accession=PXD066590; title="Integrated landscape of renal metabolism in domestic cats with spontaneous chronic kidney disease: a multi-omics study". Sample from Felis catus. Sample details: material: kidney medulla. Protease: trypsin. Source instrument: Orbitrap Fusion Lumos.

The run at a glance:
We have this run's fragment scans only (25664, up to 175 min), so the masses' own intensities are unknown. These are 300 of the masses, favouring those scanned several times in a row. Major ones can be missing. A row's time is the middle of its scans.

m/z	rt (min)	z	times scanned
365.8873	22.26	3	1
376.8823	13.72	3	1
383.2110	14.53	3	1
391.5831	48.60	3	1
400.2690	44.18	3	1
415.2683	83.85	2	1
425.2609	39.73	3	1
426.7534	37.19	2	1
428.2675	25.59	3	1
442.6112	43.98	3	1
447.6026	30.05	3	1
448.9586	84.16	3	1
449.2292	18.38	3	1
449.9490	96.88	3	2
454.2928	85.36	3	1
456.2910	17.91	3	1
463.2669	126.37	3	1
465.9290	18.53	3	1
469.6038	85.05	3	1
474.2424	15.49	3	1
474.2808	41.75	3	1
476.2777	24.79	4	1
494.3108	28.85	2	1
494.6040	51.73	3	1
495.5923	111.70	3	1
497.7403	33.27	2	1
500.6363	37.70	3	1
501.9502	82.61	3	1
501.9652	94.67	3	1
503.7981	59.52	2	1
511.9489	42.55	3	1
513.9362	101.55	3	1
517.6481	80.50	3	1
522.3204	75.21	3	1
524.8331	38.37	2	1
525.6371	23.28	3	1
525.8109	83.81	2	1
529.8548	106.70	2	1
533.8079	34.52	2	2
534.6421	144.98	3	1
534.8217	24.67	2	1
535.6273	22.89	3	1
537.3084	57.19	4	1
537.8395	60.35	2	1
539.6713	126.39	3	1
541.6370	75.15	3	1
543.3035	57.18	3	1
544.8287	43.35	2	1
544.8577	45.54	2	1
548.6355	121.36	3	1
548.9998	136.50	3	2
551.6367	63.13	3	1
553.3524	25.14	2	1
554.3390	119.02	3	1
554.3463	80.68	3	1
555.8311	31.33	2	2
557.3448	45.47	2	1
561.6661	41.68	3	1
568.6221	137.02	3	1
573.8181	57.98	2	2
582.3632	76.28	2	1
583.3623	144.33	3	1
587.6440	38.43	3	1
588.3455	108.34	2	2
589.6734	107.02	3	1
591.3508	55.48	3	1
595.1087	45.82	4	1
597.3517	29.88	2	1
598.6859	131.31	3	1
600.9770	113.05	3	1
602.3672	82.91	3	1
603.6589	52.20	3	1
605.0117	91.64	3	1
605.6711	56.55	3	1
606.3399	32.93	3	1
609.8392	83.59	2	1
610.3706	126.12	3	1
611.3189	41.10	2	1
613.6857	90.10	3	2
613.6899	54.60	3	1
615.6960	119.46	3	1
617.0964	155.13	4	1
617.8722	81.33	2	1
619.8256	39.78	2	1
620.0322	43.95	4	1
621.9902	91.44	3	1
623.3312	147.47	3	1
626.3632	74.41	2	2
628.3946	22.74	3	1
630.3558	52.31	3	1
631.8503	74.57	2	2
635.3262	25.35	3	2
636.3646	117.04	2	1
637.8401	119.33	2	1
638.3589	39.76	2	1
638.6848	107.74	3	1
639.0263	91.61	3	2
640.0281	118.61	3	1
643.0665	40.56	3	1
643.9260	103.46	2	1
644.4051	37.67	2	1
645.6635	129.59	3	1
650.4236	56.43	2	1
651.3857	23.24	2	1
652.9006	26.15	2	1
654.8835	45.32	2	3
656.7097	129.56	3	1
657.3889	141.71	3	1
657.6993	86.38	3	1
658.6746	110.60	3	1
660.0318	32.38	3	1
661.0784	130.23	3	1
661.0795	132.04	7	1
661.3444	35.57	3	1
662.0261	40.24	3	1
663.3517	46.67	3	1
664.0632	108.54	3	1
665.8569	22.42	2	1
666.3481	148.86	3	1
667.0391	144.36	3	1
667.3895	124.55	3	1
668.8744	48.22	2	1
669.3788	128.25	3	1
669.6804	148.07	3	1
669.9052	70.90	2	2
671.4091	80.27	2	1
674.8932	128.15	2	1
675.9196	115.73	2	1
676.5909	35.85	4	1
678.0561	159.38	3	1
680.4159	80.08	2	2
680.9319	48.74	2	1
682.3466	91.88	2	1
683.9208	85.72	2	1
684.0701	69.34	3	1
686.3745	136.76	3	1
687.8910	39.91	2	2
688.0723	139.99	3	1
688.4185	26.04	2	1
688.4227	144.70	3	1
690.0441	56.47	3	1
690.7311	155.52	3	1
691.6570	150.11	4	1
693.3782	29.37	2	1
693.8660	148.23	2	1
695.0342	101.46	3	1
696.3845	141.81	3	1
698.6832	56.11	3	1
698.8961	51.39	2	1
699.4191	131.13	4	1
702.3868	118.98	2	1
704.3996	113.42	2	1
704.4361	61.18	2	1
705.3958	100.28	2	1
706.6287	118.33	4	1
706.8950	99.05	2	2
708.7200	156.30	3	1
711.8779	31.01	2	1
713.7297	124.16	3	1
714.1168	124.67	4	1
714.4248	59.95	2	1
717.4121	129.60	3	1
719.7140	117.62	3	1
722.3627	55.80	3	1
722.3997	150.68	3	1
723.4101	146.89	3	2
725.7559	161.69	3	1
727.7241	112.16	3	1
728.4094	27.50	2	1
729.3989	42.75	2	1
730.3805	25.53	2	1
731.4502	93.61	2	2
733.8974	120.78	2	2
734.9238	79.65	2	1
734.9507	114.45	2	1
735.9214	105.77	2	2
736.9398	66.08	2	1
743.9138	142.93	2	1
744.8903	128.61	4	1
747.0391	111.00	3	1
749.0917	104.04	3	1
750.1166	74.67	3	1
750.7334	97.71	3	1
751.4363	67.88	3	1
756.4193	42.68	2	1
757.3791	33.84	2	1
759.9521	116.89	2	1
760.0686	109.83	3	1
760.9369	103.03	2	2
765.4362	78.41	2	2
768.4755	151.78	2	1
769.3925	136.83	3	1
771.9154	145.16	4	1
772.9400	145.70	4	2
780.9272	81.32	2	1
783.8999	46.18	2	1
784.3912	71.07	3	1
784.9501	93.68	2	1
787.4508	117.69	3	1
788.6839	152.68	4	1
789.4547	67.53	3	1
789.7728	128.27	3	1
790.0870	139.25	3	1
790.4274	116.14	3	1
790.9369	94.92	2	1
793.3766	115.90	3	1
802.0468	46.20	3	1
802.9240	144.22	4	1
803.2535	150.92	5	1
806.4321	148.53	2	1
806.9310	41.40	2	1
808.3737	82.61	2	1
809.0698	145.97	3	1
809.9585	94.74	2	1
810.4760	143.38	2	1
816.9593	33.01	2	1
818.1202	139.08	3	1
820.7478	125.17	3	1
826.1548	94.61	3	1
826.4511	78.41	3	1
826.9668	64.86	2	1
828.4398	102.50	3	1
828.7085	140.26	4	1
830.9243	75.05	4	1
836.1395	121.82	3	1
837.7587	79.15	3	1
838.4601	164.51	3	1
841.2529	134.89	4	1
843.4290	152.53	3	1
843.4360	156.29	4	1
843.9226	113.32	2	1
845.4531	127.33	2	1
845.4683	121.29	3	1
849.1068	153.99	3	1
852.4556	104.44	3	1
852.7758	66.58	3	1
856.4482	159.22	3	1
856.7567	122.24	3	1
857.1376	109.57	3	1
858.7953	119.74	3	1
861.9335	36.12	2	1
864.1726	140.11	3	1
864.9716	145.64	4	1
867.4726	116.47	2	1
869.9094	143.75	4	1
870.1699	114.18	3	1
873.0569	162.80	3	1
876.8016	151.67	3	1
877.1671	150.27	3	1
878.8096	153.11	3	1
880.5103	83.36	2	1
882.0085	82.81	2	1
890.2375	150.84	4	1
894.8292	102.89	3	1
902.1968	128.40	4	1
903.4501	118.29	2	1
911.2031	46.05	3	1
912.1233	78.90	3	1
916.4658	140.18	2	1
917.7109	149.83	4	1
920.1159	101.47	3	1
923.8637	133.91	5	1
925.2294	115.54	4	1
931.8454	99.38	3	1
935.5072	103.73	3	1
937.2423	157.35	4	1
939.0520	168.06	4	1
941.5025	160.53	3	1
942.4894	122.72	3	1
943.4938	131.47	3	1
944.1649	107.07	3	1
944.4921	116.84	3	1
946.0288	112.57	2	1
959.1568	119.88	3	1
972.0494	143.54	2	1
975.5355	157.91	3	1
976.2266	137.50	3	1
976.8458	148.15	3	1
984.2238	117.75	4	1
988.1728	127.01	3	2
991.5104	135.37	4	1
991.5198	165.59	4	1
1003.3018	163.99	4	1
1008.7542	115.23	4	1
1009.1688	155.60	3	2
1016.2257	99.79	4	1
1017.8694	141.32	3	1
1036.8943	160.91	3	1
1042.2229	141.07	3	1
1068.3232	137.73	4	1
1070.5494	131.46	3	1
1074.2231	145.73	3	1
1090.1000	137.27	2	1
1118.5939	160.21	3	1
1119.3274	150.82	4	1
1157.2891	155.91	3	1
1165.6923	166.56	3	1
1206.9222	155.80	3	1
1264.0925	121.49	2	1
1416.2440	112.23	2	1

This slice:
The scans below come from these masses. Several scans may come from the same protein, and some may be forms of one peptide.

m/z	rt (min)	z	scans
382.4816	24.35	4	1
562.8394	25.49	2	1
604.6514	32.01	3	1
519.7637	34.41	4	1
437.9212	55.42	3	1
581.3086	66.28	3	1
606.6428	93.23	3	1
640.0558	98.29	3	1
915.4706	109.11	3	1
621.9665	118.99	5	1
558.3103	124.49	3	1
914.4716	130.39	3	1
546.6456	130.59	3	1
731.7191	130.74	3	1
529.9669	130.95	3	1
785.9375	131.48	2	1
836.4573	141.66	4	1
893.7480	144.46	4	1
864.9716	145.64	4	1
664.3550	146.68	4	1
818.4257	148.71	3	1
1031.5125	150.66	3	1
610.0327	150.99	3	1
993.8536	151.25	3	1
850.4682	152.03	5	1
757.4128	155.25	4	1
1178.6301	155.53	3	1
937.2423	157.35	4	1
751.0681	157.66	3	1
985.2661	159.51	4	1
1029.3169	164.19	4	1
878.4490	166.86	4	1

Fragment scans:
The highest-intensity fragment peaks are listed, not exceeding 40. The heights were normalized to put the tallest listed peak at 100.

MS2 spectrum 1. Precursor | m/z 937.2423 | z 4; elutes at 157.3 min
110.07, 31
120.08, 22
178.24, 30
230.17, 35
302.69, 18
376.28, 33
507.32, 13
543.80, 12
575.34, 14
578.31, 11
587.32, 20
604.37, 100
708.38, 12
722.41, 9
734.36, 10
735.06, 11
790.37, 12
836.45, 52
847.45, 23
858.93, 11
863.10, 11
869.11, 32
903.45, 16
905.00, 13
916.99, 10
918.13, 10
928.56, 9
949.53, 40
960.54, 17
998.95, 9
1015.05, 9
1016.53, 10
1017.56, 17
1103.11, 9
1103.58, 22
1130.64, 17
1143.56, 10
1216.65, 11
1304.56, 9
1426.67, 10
Fragment matches:
110.07  immonium H
120.08  immonium F
230.17  whole tag
302.69  y3++
376.28  y1
507.32  y2
543.80  b7++
575.34  b3
578.31  b8-H2O++
587.32  b8++
604.37  y3
708.38  b10++
722.41  b4
735.06  b14+++
836.45  b5
858.93  b12++
869.11  b17+++
918.13  b18+++
949.53  b6
1015.05  y12++
Proposed sequence: (tmt)-TMLFNIHSLEWDK(tmt)ELC(cam)EFFEIPMK(tmt) picked at isotope +1 (near certain)
From: glycerol kinase (GK, A0ABI7YSC8)

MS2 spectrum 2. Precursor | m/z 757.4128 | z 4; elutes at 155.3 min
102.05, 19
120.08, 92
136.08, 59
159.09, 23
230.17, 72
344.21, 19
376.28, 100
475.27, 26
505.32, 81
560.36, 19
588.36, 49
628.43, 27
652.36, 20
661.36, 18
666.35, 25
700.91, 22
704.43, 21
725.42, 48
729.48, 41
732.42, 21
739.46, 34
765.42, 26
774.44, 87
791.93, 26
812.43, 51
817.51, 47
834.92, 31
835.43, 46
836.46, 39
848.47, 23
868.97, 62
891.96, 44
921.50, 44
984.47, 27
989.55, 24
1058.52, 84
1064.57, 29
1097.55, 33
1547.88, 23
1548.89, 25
Fragment matches:
102.05  immonium E
120.08  immonium F
136.08  immonium Y
159.09  immonium W
230.17  whole tag
376.28  y1
475.27  b3
560.36  a4
588.36  b4
732.42  y9++
774.44  b5
812.43  y10++
868.97  y11++
921.50  b6
989.55  y13++
Proposed sequence: (tmt)-SGTIWFQQILC(cam)LIYFEEHRK(tmt) (very likely)
From: Sulfotransferase (LOC101091113, A0ABI7XJ22)

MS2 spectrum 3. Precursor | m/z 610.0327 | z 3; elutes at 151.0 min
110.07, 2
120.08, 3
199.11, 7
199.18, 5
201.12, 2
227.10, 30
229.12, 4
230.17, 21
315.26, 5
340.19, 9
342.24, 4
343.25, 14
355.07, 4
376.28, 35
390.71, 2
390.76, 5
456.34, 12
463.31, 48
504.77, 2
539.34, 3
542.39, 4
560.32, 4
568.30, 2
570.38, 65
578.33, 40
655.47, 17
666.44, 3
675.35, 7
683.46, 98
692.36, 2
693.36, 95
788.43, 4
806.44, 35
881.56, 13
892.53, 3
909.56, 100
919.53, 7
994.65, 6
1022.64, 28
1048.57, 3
Fragment matches:
199.11  int PE-CO
201.12  int ID-CO
227.10  int PE
229.12  int ID
230.17  whole tag
315.26  a1
340.19  int LPE
343.25  b1
376.28  y1
456.34  b2
463.31  y2
542.39  a3
560.32  y3-H2O
568.30  int PELID
570.38  b3
578.33  y3
655.47  a4
666.44  b4-NH3
675.35  y4-H2O
683.46  b4
693.36  y4
788.43  y5-H2O
806.44  y5
881.56  a6
892.53  b6-NH3
909.56  b6
919.53  y6
994.65  a7
1022.64  b7
1048.57  y7
Proposed sequence: (tmt)-ILNLPELIDDSK(tmt) (near certain)
From: Succinyl-CoA:glutarate-CoA transferase (SUGCT, A0ABI7XEL0)

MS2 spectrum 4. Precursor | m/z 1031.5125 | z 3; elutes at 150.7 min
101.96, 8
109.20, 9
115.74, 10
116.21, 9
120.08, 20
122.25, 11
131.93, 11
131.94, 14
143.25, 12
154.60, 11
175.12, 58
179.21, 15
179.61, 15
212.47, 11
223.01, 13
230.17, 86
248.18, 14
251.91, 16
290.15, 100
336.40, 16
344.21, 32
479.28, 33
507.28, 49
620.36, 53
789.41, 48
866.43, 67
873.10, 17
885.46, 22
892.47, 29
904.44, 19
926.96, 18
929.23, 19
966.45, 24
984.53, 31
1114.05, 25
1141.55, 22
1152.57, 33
Fragment matches:
120.08  immonium F
175.12  y1
230.17  whole tag
290.15  y2
344.21  b1
479.28  a2
507.28  b2
620.36  b3
789.41  y7
866.43  b5
892.47  b11++
904.44  y8
926.96  y14++
1114.05  y17++
1141.55  b7
1152.57  b15++
Proposed sequence: (tmt)-NYIMDFQVGK(tmt)EFEEDLTGIDDR (near certain)
From: Cytosolic fatty-acid binding proteins domain-containing protein (RBP1, A0ABI7XRT8)

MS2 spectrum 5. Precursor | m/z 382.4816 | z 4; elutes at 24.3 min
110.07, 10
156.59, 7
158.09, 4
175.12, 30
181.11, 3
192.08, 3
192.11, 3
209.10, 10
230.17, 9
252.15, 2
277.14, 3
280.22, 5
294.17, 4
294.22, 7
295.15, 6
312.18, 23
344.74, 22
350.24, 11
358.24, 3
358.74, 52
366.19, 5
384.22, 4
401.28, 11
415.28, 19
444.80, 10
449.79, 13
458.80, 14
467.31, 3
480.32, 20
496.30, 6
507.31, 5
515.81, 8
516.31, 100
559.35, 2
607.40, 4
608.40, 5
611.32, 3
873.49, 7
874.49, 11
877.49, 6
Fragment matches:
110.07  immonium H
156.59  y2++
158.09  y1-NH3
175.12  y1
181.11  int AH-CO
192.11  y3++
209.10  int AH
230.17  whole tag
294.17  y2-H2O
294.22  b1++
295.15  y2-NH3
312.18  y2
358.74  b2++
366.19  y3-NH3
415.28  b3++
449.79  b4-H2O++
458.80  b4++
496.30  y4
507.31  b5-H2O++
516.31  b5++
611.32  y5
Proposed sequence: (tmt)-K(tmt)ELSDIAHR (near certain)
From: Fructose-bisphosphate aldolase (ALDOA, A0ABI7ZTN8)

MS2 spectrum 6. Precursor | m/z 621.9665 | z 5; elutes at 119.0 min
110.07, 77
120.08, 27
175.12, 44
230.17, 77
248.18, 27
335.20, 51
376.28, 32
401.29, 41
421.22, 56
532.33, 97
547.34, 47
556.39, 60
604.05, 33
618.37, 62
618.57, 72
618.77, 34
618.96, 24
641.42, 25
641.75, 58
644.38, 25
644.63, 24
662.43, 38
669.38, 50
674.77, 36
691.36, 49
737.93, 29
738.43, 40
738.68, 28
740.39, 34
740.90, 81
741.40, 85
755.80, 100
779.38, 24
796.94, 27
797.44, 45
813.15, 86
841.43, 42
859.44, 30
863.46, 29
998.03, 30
Fragment matches:
110.07  immonium H
175.12  y1
230.17  whole tag
335.20  y5++
401.29  y3
421.22  y7++
532.33  y4
556.39  b6++
604.05  b10+++
618.37  prec-H2O^5
618.57  prec-NH3^5
618.77  prec-NH3^5 isotope
618.96  prec-NH3^5 2nd isotope
641.42  b4
641.75  b11+++
662.43  b8++
669.38  y5
674.77  b12+++
755.80  b14+++
813.15  b16+++
841.43  y7
998.03  y15++
Proposed sequence: (tmt)-IANLLK(tmt)PDK(tmt)EIVQDGDHMIIR (near certain)
From: Cytosolic fatty-acid binding proteins domain-containing protein (RBP1, A0ABI7XRT8)

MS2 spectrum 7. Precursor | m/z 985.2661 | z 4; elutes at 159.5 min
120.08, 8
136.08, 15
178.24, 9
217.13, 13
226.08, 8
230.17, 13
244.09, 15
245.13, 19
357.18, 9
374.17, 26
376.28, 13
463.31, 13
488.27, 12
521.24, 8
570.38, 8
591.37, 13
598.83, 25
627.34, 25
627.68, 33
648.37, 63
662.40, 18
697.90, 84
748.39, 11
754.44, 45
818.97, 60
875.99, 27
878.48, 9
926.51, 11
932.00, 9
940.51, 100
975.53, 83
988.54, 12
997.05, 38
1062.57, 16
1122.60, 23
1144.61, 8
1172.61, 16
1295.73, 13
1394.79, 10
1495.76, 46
Fragment matches:
120.08  immonium F
136.08  immonium Y
217.13  int PF-CO
226.08  int EN-H2O
230.17  whole tag
244.09  int EN
245.13  int PF
357.18  int LEN
374.17  int ELM
376.28  y1
463.31  y2
488.27  y7++
521.24  int PFEF
591.37  y3
598.83  b9++
648.37  b10++
662.40  y4
697.90  b11++
748.39  y11++
754.44  b12++
818.97  b13++
875.99  b14++
878.48  y6
932.00  b15-NH3++
940.51  b15++
975.53  y7
988.54  b16-NH3++
997.05  b16++
1062.57  b17++
1122.60  y8
1172.61  b19++
1295.73  b10
1394.79  b11
1495.76  y11
Proposed sequence: (tmt)-SAIRDNNPVVVLENELMYGVPFEFPSEAQSK(tmt) (near certain)
From: Pyruvate dehydrogenase E1 component subunit beta (PDHB, A0ABI7YSZ8)

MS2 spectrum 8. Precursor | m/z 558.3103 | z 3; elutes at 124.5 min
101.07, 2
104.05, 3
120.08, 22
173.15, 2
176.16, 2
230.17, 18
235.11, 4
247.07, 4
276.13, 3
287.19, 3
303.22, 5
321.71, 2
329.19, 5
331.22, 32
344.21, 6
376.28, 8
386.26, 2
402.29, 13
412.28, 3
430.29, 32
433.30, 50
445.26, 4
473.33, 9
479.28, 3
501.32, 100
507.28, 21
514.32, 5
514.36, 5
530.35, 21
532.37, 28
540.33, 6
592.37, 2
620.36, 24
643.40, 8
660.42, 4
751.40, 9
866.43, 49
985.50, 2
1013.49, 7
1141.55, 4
Against scan 4, this peptide measures about 1419.61 Da lighter. The peaks in common include scan 4's b1, b2, b3, b5 and b7.
Fragment matches:
101.07  immonium Q
104.05  immonium M
120.08  immonium F
230.17  whole tag
247.07  int MD
276.13  int FQ
344.21  b1
376.28  y1
433.30  y2
479.28  a2
507.28  b2
514.36  y3-H2O
532.37  y3
592.37  a3
620.36  b3
643.40  y4-NH3
660.42  y4
751.40  b4
866.43  b5
985.50  a6
1013.49  b6
1141.55  b7
Proposed sequence: (tmt)-NYIMDFQVGK(tmt) (near certain)
From: Cytosolic fatty-acid binding proteins domain-containing protein (RBP1, A0ABI7XRT8)

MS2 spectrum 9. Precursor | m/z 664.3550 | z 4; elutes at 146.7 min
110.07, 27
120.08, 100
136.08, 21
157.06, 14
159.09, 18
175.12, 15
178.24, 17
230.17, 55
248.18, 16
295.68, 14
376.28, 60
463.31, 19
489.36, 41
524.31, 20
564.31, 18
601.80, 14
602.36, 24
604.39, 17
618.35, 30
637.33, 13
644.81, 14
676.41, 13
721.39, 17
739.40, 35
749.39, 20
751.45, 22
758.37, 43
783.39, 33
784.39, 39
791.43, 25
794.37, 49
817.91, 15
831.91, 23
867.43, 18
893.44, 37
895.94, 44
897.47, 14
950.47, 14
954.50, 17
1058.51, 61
Fragment matches:
120.08  immonium F
230.17  whole tag
376.28  y1
489.36  y2
604.39  y3
618.35  y10-H2O++
644.81  b10++
751.45  y4
758.37  b13++
831.91  b14++
867.43  b15++
895.94  b16++
Proposed sequence: (tmt)-ATSRPGC(cam)DVDLGGFAGLFDLK(tmt) (very likely)
From: Trifunctional purine biosynthetic protein adenosine-3 (GART, A0ABI7YY15)

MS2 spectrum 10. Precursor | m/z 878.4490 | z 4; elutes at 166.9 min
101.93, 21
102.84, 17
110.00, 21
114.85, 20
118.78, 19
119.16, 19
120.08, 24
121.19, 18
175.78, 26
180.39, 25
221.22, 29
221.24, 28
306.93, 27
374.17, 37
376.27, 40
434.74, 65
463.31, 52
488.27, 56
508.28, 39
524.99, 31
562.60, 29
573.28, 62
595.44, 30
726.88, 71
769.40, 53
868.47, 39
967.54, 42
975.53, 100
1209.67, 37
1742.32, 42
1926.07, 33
Compared with scan 7, the neutral mass is about 427.27 Da lighter. Shared peaks include that scan's y1, y2, y7 and y7++. Shifted by that mass: scan 7's b10 to 868.47 (b6 here), b11 to 967.54 (b7 here).
Fragment matches:
120.08  immonium F
374.17  int ELM
376.27  y1
463.31  y2
488.27  y7++
573.28  b3
769.40  b5
868.47  b6
967.54  b7
975.53  y7
1209.67  b9
Proposed sequence: (tmt)-DNNPVVVLENELMYGVPFEFPSEAQSK(tmt) (very likely)
From: Pyruvate dehydrogenase E1 component subunit beta (PDHB, A0ABI7YSZ8)

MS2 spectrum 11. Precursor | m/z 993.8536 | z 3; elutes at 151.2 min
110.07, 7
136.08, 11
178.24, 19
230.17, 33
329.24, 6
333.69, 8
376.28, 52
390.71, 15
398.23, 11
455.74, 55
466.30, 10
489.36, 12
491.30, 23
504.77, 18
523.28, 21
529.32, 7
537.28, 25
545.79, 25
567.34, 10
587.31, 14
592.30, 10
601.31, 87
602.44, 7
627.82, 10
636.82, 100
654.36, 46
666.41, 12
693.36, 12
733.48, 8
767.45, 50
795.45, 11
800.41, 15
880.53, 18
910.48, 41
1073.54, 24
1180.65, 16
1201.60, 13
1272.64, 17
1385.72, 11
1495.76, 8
Fragment matches:
110.07  immonium H
136.08  immonium Y
230.17  whole tag
329.24  b1
376.28  y1
398.23  b5++
455.74  b6++
466.30  b2
491.30  y2
537.28  b7++
567.34  b3
592.30  b8-H2O++
601.31  b8++
627.82  b9-H2O++
636.82  b9++
654.36  y3
666.41  b4
693.36  b10++
767.45  y4
795.45  b5
800.41  b12++
880.53  y5
910.48  b6
1073.54  b7
1180.65  y7
1201.60  b8
1272.64  b9
1385.72  b10
1495.76  y10
Proposed sequence: (tmt)-VHTVEDYQAIVDAEWNILYDK(tmt) (near certain)
From: T-complex protein 1 subunit eta (CCT7, A0ABI7X8I1)

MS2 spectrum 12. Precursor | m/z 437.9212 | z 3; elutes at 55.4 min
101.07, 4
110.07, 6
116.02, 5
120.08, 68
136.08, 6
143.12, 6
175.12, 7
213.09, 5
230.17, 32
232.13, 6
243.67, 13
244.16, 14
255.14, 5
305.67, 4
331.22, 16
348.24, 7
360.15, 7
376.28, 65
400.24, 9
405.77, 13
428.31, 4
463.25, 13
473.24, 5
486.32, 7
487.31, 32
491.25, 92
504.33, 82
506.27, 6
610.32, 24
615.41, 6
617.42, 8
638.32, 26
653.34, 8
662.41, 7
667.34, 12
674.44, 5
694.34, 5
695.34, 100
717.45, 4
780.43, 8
Fragment matches:
101.07  immonium Q
120.08  immonium F
230.17  whole tag
244.16  y2-NH3++
331.22  b1
376.28  y1
463.25  a2
473.24  b2-H2O
486.32  y2-H2O
487.31  y2-NH3
491.25  b2
504.33  y2
610.32  a3
617.42  y3
638.32  b3
667.34  a4
674.44  y4
695.34  b4
Proposed sequence: (tmt)-TC(cam)FGIQK(tmt) (near certain)
From: Sulfotransferase (LOC101091113, A0ABI7XJ22)

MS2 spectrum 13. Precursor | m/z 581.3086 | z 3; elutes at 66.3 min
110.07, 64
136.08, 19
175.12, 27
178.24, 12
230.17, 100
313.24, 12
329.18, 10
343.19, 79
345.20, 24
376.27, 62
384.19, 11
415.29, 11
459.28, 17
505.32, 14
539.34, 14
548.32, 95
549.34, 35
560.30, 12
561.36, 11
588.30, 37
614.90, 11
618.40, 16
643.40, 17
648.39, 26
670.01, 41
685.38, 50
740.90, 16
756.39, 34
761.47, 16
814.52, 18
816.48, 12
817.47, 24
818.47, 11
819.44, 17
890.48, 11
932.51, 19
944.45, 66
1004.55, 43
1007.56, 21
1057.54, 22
Fragment matches:
110.07  immonium H
230.17  whole tag
343.19  y4++
345.20  b1
376.27  y1
548.32  y3
560.30  a3
588.30  b3
685.38  y4
756.39  b5
944.45  b7
1057.54  b8
Proposed sequence: (tmt)-DGWPAMGIHGDK(tmt) (near certain)
From: Probable ATP-dependent RNA helicase DDX5 (DDX5, A0ABI7ZW51)

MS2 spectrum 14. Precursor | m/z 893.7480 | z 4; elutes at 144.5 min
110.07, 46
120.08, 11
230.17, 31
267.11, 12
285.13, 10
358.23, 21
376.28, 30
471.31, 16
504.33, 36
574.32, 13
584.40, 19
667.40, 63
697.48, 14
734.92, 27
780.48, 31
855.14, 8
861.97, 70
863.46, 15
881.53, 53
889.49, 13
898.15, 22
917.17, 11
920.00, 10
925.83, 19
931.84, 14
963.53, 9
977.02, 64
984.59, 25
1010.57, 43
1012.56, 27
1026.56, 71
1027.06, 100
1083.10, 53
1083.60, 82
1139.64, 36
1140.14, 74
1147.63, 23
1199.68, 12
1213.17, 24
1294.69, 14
Fragment matches:
110.07  immonium H
120.08  immonium F
230.17  whole tag
267.11  int HE
285.13  int FH
358.23  b1
376.28  y1
471.31  b2
504.33  y2
574.32  y7++
584.40  b3
667.40  y3
697.48  b4
734.92  b11++
780.48  y4
863.46  b13++
881.53  y5
889.49  prec-NH3++++
920.00  b14++
977.02  b16++
984.59  b7
1010.57  y6
1026.56  b17++
1027.06  b17++ isotope
1083.10  b18++
1083.60  b18++ isotope
1139.64  b19++
1140.14  b19++ isotope
1147.63  y7
1213.17  b20++
1294.69  y8
Proposed sequence: (tmt)-QLLLTADDRVNPC(cam)IGGVILFHETLYQK(tmt) (near certain)
From: Fructose-bisphosphate aldolase (ALDOA, A0ABI7ZTN8)

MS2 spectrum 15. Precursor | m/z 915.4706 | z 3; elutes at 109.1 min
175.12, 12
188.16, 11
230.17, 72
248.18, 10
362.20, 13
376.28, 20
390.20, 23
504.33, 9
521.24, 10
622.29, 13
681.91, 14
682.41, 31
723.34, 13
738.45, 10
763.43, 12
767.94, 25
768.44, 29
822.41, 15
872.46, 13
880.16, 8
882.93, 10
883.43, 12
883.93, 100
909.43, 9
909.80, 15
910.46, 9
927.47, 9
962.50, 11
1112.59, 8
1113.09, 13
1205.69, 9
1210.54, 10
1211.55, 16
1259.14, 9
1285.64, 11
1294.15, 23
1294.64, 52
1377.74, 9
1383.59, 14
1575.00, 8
Fragment matches:
230.17  whole tag
362.20  a1
376.28  y1
390.20  b1
504.33  y2
521.24  b2
622.29  b3
681.91  y7++
723.34  b4
763.43  y4
767.94  y9++
768.44  y9++ isotope
822.41  b5
909.43  b6
909.80  prec-NH3+++
1112.59  y15++
1113.09  y15++ isotope
1210.54  b8
Proposed sequence: (tmt)-C(cam)MTTVSWDGDK(tmt)LEC(cam)VQK(tmt) (near certain)
From: Cytosolic fatty-acid binding proteins domain-containing protein (RBP1, A0ABI7XRT8)

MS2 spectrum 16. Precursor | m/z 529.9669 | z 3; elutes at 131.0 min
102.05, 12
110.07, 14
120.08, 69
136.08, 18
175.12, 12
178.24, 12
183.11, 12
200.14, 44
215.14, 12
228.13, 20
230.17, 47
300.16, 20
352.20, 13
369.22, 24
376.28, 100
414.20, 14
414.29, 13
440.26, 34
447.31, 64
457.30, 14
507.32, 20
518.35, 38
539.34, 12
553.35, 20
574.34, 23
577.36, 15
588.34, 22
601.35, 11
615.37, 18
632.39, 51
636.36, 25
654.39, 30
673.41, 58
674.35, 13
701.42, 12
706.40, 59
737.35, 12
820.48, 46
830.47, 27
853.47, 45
Fragment matches:
102.05  immonium E
120.08  immonium F
136.08  immonium Y
230.17  whole tag
376.28  y1
414.29  b2
507.32  y2
577.36  b3
636.36  y3
706.40  b4
853.47  b5
Proposed sequence: (tmt)-IAYEFVEMK(tmt) (near certain)
From: Adenosine deaminase (ADA, A0ABI7YI20)

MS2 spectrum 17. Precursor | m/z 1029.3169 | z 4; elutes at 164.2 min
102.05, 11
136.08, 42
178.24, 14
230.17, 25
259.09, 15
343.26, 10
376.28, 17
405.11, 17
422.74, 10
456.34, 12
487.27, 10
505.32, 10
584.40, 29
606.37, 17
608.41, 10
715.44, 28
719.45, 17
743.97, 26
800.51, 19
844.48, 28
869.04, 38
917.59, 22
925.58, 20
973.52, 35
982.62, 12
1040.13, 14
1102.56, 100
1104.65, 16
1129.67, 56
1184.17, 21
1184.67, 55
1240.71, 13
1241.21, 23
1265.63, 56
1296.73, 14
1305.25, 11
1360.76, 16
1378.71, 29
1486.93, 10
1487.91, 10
Fragment matches:
102.05  immonium E
136.08  immonium Y
230.17  whole tag
259.09  int EE
343.26  b1
376.28  y1
405.11  int C(cam)ED
456.34  b2
505.32  y2
584.40  b3
606.37  y3
608.41  int HLK(tmt)
715.44  b4
719.45  y4
743.97  y9++
800.51  y10++
844.48  b5
869.04  y11++
917.59  y6
925.58  y12++
973.52  b6
1102.56  b7
1129.67  y8
1184.17  y16++
1184.67  y16++ isotope
1240.71  y17++
1241.21  y17++ isotope
1265.63  b8
1378.71  b9
1486.93  y9
Proposed sequence: (tmt)-ILQMEEEYIQQLC(cam)EDIIHLK(tmt)PDVVITEK(tmt) (near certain)
From: T-complex protein 1 subunit gamma (CCT3, A0ABI7XF76)

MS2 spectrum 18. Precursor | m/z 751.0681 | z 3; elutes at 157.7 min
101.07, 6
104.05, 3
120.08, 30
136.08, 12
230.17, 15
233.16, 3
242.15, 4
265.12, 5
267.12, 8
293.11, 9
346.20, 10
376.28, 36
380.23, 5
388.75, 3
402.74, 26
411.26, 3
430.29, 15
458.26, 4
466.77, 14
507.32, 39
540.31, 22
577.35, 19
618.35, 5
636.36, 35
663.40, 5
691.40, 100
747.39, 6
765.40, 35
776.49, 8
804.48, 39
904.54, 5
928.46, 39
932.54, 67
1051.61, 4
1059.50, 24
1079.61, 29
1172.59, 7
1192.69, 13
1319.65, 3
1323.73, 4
Fragment matches:
101.07  immonium Q
104.05  immonium M
120.08  immonium F
136.08  immonium Y
230.17  whole tag
242.15  int IQ
265.12  int YE-CO
293.11  int YE
376.28  y1
430.29  b2
507.32  y2
577.35  b3
618.35  y3-H2O
636.36  y3
663.40  a4
691.40  b4
747.39  y4-H2O
765.40  y4
776.49  a5
804.48  b5
904.54  a6
928.46  y5
932.54  b6
1051.61  a7
1059.50  y6
1079.61  b7
1172.59  y7
1192.69  b8
1319.65  y8
1323.73  b9
Proposed sequence: (tmt)-SLFNIQFLMYEEMK(tmt) (near certain)
From: Sulfotransferase (LOC101091113, A0ABI7XJ22)

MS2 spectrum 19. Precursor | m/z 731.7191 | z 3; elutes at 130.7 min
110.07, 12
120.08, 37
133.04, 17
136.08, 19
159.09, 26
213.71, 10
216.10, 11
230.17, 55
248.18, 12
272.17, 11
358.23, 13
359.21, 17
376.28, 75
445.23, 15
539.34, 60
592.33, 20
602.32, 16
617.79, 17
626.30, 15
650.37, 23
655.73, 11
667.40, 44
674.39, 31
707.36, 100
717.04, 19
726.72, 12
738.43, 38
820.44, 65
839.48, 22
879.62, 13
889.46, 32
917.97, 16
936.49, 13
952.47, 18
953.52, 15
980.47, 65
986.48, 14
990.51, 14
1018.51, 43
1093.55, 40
Fragment matches:
120.08  immonium F
133.04  immonium C(cam)
136.08  immonium Y
216.10  int NT
230.17  whole tag
358.23  b1
376.28  y1
539.34  y2
592.33  b3
650.37  y3-NH3
667.40  y3
707.36  b4
738.43  y4
820.44  b5
839.48  y5
936.49  y6-NH3
952.47  a6
953.52  y6
980.47  b6
1093.55  b7
Proposed sequence: (tmt)-QYADIC(cam)LFNTAQYK(tmt) (near certain)
From: Beta-arrestin-1 (ARRB1, A0ABI8A6F0)

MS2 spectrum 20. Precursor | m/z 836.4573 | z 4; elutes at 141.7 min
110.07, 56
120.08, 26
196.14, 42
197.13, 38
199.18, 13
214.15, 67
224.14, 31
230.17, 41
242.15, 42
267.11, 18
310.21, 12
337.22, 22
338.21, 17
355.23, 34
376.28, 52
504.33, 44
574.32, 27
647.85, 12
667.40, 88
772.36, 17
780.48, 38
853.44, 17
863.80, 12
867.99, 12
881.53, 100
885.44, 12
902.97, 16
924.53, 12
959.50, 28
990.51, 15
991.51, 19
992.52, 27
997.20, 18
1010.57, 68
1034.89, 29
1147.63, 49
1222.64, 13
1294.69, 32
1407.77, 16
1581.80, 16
Compared with scan 14, this peptide measures about 229.16 Da lighter. Shared peaks include scan 14's y2, y3, y4, y5, y6, y7, y7++ and y8. Moved by the same mass: scan 14's b2 to 242.15, b3 to 355.23.
Fragment matches:
110.07  immonium H
120.08  immonium F
214.15  a2
224.14  b2-H2O
230.17  whole tag
242.15  b2
267.11  int HE
337.22  b3-H2O
338.21  b3-NH3
355.23  b3
376.28  y1
504.33  y2
574.32  y7++
647.85  y8++
667.40  y3
780.48  y4
881.53  y5
902.97  b17-H2O++
959.50  b18-H2O++
1010.57  y6
1147.63  y7
1222.64  b11-NH3
1294.69  y8
1407.77  y9
Proposed sequence: QLLLTADDRVNPC(cam)IGGVILFHETLYQK(tmt) (very likely)
From: Fructose-bisphosphate aldolase (ALDOA, A0ABI7ZTN8)

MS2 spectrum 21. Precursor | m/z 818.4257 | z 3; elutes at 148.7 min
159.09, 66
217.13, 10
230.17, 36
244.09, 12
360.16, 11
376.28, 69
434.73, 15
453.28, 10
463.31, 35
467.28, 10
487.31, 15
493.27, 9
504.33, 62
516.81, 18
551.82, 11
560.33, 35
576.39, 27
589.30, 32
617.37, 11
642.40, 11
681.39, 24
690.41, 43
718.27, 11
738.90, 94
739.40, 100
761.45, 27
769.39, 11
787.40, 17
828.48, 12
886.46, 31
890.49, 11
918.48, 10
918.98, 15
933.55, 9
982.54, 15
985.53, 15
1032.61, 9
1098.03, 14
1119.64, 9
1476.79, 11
Fragment matches:
230.17  whole tag
376.28  y1
463.31  y2
576.39  y3
589.30  b4
769.39  b6-H2O
787.40  b6
886.46  b7
982.54  y6
985.53  b8
Proposed sequence: (tmt)-AC(cam)GAPTVVEDEIDQYLSK(tmt) (very likely)
From: NPL4 homolog, ubiquitin recognition factor (NPLOC4, A0ABI7ZIV0)

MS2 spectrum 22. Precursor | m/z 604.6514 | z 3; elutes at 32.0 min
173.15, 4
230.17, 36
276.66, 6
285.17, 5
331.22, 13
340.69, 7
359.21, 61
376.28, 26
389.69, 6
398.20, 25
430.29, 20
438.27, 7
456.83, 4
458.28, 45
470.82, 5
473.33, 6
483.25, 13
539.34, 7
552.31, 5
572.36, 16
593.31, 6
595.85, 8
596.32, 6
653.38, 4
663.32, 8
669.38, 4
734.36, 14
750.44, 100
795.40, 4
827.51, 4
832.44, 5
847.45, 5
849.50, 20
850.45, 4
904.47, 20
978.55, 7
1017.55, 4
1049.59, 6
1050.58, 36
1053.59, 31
Fragment matches:
230.17  whole tag
276.66  b3++
340.69  b4++
389.69  b5-NH3++
398.20  b5++
438.27  b2
483.25  b7++
552.31  b3
663.32  y6
734.36  y7
795.40  b5
847.45  y8
904.47  y9
1017.55  y10
Proposed sequence: (tmt)-AHNQDLGLAGSC(cam)LAR (near certain)
From: Collagen IV NC1 domain-containing protein (COL4A2, A0ABI7WGK8)

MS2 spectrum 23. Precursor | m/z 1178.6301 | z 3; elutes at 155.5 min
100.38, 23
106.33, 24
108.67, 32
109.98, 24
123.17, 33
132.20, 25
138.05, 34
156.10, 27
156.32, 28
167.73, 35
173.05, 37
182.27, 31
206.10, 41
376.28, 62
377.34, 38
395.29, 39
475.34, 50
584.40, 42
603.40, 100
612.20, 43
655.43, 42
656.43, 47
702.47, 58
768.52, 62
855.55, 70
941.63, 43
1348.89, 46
Fragment matches:
376.28  y1
475.34  y2
584.40  b4
603.40  y3
655.43  b5
702.47  y4
768.52  b6
855.55  b7
Proposed sequence: (tmt)-LGALALSPEGSTSLDQDM(ox)EGPYQLLVQVK(tmt) (very likely)
From: Cadherin domain-containing protein (CDH16, A0ABI7W4K3)

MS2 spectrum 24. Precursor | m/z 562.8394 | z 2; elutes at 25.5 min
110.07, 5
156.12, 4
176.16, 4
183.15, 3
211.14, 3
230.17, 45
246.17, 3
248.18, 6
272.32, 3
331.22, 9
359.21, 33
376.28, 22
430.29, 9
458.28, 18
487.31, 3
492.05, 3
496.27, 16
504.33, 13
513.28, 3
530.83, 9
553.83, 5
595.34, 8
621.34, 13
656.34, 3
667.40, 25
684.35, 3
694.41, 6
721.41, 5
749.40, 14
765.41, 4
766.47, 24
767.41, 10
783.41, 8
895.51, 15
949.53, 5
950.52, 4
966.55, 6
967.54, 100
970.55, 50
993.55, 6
Fragment matches: no ion series assigned
Proposed sequence: none found

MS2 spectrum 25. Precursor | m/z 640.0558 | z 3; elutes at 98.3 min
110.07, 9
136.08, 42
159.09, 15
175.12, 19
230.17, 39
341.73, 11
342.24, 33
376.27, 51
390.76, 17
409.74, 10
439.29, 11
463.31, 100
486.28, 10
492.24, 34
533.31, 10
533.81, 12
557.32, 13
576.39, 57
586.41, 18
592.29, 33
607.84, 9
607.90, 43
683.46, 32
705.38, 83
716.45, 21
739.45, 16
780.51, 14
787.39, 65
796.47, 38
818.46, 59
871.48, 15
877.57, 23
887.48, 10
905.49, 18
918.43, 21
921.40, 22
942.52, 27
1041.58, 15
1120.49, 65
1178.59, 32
Fragment matches:
230.17  whole tag
342.24  y4++
376.27  y1
390.76  y5++
439.29  y6++
557.32  b4
586.41  y3
683.46  y4
780.51  y5
871.48  b8
877.57  y6
942.52  b9
1041.58  b10
Proposed sequence: (tmt)-GNVGIGGSAVPPPPIK(tmt) (near certain)
From: YTH domain-containing family protein (YTHDF3, A0ABI7WHX6)
Another precursor seems to contribute: (tmt)-C(cam)TTLISSEGYISK(tmt), charge 3, m/z 639.69; its peaks: y2 463.31, y3 576.39, b3 592.29, b4 705.38, y4 739.45, y5 796.47, b5 818.46, b6 905.49, b9 1178.59

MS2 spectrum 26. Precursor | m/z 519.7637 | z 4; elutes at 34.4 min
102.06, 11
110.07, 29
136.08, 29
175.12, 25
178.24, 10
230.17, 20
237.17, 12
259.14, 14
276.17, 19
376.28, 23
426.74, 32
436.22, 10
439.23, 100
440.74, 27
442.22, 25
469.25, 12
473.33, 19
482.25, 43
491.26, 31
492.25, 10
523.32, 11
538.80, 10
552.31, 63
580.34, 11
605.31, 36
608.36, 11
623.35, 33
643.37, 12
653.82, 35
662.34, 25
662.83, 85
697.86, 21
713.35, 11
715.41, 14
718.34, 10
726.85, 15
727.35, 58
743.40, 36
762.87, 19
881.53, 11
Fragment matches:
102.06  immonium E
110.07  immonium H
136.08  immonium Y
175.12  y1
230.17  whole tag
259.14  y2-NH3
276.17  y2
439.23  y3
440.74  b6++
442.22  b10+++
482.25  b7-H2O++
491.26  b7++
523.32  b3
538.80  b8-H2O++
552.31  y4
580.34  b4
605.31  b9++
623.35  y5
653.82  b10-H2O++
662.83  b10++
715.41  a5
718.34  b11-H2O++
727.35  b11++
743.40  b5
762.87  b12++
Proposed sequence: (tmt)-VGHGYHTLDDEALYTR (near certain)
From: Adenosine deaminase (ADA, A0ABI7YI20)

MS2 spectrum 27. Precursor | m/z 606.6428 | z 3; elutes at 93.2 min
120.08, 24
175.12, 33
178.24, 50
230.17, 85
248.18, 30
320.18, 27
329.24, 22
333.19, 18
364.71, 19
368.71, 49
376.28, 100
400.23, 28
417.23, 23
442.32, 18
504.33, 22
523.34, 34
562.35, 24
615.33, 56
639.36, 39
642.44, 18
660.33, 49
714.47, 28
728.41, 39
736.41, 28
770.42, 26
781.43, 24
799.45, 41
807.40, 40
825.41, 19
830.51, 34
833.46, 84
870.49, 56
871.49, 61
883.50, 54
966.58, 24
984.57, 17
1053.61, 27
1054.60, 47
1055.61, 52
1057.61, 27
Fragment matches:
120.08  immonium F
230.17  whole tag
376.28  y1
523.34  y2
660.33  b4
781.43  y4
807.40  b5
Proposed sequence: (tmt)-QNMGFTEEEFK(tmt) (near certain)
From: Adenosine deaminase (ADA, A0ABI7YI20)
Another precursor seems to contribute: (tmt)-AQDALAALPPPAAPAGR, charge 3, m/z 606.01; its peaks: y1 175.12, y4 400.23, b4 615.33, y7 639.36, b5 728.41, y8 736.41, b6 799.45, y9 833.46, b7 870.49

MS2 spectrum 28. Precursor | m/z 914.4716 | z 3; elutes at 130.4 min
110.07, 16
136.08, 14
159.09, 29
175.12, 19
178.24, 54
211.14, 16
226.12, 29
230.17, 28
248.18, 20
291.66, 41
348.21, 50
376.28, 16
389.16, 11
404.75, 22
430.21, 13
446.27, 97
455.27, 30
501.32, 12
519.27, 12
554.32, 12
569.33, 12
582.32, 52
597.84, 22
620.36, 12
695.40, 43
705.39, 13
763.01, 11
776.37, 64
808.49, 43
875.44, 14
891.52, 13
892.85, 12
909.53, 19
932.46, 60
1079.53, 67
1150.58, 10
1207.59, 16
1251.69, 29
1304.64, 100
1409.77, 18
Fragment matches:
110.07  immonium H
159.09  immonium W
175.12  y1
226.12  int PQ
230.17  whole tag
291.66  b3++
348.21  b4++
389.16  y3-NH3
404.75  b5++
430.21  int PQFG
446.27  b6-H2O++
455.27  b6++
519.27  y4
554.32  a3
569.33  b8++
582.32  b3
597.84  b9++
695.40  b4
776.37  y7
808.49  b5
875.44  y8
891.52  b6-H2O
909.53  b6
932.46  y9
1079.53  y10
1207.59  y11
1251.69  b10
1304.64  y12
Proposed sequence: (tmt)-TNHLITVEGGWPQFGVGAEIC(cam)AR (near certain)
From: Pyruvate dehydrogenase E1 component subunit beta (PDHB, A0ABI7YSZ8)

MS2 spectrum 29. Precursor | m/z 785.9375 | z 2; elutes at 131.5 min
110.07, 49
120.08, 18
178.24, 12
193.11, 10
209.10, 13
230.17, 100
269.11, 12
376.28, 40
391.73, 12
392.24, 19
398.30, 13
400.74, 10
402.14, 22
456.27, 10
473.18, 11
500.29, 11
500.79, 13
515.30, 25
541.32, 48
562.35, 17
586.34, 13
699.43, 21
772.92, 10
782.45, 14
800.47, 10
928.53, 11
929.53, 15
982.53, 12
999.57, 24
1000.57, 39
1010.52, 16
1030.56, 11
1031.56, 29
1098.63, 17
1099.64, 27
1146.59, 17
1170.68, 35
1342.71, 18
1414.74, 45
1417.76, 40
Fragment matches:
120.08  immonium F
230.17  whole tag
376.28  y1
398.30  a2
541.32  b3
562.35  y2
782.45  y4
1030.56  y6
Proposed sequence: (tmt)-PVDFTGYWK(tmt) (near certain)
From: Cytosolic fatty-acid binding proteins domain-containing protein (RBP1, A0ABI7XRT8)

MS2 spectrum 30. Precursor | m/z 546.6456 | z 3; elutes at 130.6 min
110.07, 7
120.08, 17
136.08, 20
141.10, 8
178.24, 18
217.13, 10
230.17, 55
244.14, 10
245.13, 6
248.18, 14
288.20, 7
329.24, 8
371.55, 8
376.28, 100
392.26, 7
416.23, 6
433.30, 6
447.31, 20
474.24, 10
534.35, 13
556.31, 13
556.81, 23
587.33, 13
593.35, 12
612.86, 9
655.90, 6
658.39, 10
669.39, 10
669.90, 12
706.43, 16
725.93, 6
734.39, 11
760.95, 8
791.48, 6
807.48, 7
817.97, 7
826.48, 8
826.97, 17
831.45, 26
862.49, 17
Fragment matches:
120.08  immonium F
136.08  immonium Y
230.17  whole tag
329.24  b1
416.23  y7++
474.24  y4
587.33  y5
593.35  b3
706.43  b4
734.39  y6
807.48  b5
831.45  y7
Proposed sequence: (tmt)-VYTLTPFLANNR (near certain)
From: Beta-arrestin-1 (ARRB1, A0ABI8A6F0)

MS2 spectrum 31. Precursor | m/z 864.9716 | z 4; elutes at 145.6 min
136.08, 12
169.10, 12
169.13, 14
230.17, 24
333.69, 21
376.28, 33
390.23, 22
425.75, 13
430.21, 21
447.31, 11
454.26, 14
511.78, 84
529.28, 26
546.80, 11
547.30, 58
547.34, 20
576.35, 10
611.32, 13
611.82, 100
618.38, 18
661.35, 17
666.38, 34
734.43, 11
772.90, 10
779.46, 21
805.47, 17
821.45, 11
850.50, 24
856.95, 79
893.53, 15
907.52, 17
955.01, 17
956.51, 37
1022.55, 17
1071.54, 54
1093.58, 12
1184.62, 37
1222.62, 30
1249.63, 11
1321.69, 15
Fragment matches: no ion series assigned
Proposed sequence: not identified

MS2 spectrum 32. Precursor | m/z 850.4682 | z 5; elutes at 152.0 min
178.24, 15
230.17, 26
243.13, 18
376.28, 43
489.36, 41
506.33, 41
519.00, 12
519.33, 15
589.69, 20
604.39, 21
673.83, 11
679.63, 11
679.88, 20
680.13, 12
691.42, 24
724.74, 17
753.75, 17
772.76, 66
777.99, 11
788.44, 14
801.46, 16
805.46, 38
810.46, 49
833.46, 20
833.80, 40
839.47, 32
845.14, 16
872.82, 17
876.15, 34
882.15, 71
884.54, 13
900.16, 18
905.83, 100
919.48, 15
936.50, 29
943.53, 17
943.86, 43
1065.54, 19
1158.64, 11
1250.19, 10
Fragment matches:
230.17  whole tag
243.13  int LE
376.28  y1
489.36  y2
506.33  b5++
519.00  b8+++
519.33  b8+++ isotope
589.69  b10+++
604.39  y3
691.42  y4
724.74  b13+++
753.75  b14+++
772.76  b15+++
777.99  b8++
788.44  y5-NH3
805.46  y5
810.46  b16+++
839.47  b17+++
882.15  b18+++
905.83  b19+++
919.48  y6-NH3
936.50  y6
943.53  b20+++
943.86  b20+++ isotope
1065.54  y7
1158.64  b15++
1250.19  b17-NH3++
Proposed sequence: (tmt)-IVK(tmt)PN(deam)GEK(tmt)PDEFESGISQALLELEMNSDLK(tmt) (very likely)
From: Small ribosomal subunit protein eS7 (RPS7, Q5RT64)

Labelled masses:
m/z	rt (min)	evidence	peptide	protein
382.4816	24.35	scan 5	(tmt)-K(tmt)ELSDIAHR	ALDOA
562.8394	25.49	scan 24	unknown	-
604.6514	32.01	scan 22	(tmt)-AHNQDLGLAGSC(cam)LAR	COL4A2
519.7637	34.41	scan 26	(tmt)-VGHGYHTLDDEALYTR	ADA
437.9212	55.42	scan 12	(tmt)-TC(cam)FGIQK(tmt)	Sulfotransferase (A0ABI7XJ22)
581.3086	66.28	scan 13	(tmt)-DGWPAMGIHGDK(tmt)	DDX5
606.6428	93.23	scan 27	(tmt)-QNMGFTEEEFK(tmt)	ADA
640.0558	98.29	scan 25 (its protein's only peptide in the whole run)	(tmt)-GNVGIGGSAVPPPPIK(tmt)	YTHDF3 (rests on one peptide)
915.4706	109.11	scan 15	(tmt)-C(cam)MTTVSWDGDK(tmt)LEC(cam)VQK(tmt)	RBP1
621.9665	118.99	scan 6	(tmt)-IANLLK(tmt)PDK(tmt)EIVQDGDHMIIR	RBP1
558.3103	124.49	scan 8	(tmt)-NYIMDFQVGK(tmt)	RBP1
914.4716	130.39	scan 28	(tmt)-TNHLITVEGGWPQFGVGAEIC(cam)AR	PDHB
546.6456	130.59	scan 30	(tmt)-VYTLTPFLANNR	ARRB1
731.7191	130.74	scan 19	(tmt)-QYADIC(cam)LFNTAQYK(tmt)	ARRB1
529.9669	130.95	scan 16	(tmt)-IAYEFVEMK(tmt)	ADA
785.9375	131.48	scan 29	(tmt)-PVDFTGYWK(tmt)	RBP1
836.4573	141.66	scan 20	QLLLTADDRVNPC(cam)IGGVILFHETLYQK(tmt)	ALDOA
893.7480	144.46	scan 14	(tmt)-QLLLTADDRVNPC(cam)IGGVILFHETLYQK(tmt)	ALDOA
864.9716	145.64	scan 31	unknown	-
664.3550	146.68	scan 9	(tmt)-ATSRPGC(cam)DVDLGGFAGLFDLK(tmt)	GART
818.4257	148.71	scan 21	(tmt)-AC(cam)GAPTVVEDEIDQYLSK(tmt)	NPLOC4
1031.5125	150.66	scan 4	(tmt)-NYIMDFQVGK(tmt)EFEEDLTGIDDR	RBP1
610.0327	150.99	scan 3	(tmt)-ILNLPELIDDSK(tmt)	SUGCT
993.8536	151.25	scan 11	(tmt)-VHTVEDYQAIVDAEWNILYDK(tmt)	CCT7
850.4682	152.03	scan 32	(tmt)-IVK(tmt)PN(deam)GEK(tmt)PDEFESGISQALLELEMNSDLK(tmt)	RPS7
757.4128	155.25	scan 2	(tmt)-SGTIWFQQILC(cam)LIYFEEHRK(tmt)	Sulfotransferase (A0ABI7XJ22)
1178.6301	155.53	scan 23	(tmt)-LGALALSPEGSTSLDQDM(ox)EGPYQLLVQVK(tmt)	CDH16
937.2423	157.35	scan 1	(tmt)-TMLFNIHSLEWDK(tmt)ELC(cam)EFFEIPMK(tmt) picked at isotope +1	glycerol kinase (A0ABI7YSC8)
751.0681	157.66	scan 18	(tmt)-SLFNIQFLMYEEMK(tmt)	Sulfotransferase (A0ABI7XJ22)
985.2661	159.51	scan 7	(tmt)-SAIRDNNPVVVLENELMYGVPFEFPSEAQSK(tmt)	PDHB
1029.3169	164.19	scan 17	(tmt)-ILQMEEEYIQQLC(cam)EDIIHLK(tmt)PDVVITEK(tmt)	CCT3
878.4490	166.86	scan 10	(tmt)-DNNPVVVLENELMYGVPFEFPSEAQSK(tmt)	PDHB

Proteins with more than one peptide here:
- Scans 2, 12 and 18: 3 peptides of Sulfotransferase (LOC101091113, A0ABI7XJ22). These scans cover residues 64-83, 193-206 and 255-261 of its 308 residues.
- Scans 4, 6, 8, 15 and 29: 5 peptides of Cytosolic fatty-acid binding proteins domain-containing protein (RBP1, A0ABI7XRT8). These scans cover residues 2-10, 33-53, 60-81 and 83-99 of its 135 residues.
- Scans 5, 14 and 20: 2 peptides of Fructose-bisphosphate aldolase (ALDOA, A0ABI7ZTN8). These scans cover residues 93-101 and 140-166 of its 443 residues.
- Scans 7, 10 and 28: 3 peptides of Pyruvate dehydrogenase E1 component subunit beta (PDHB, A0ABI7YSZ8). These scans cover residues 189-219 and 286-308 of its 359 residues.
- Scans 16, 26 and 27: 3 peptides of Adenosine deaminase (ADA, A0ABI7YI20). These scans cover residues 82-90, 236-251 and 313-323 of its 363 residues.
- Scans 19 and 30: 2 peptides of Beta-arrestin-1 (ARRB1, A0ABI8A6F0). These scans cover residues 249-262 and 283-294 of its 430 residues.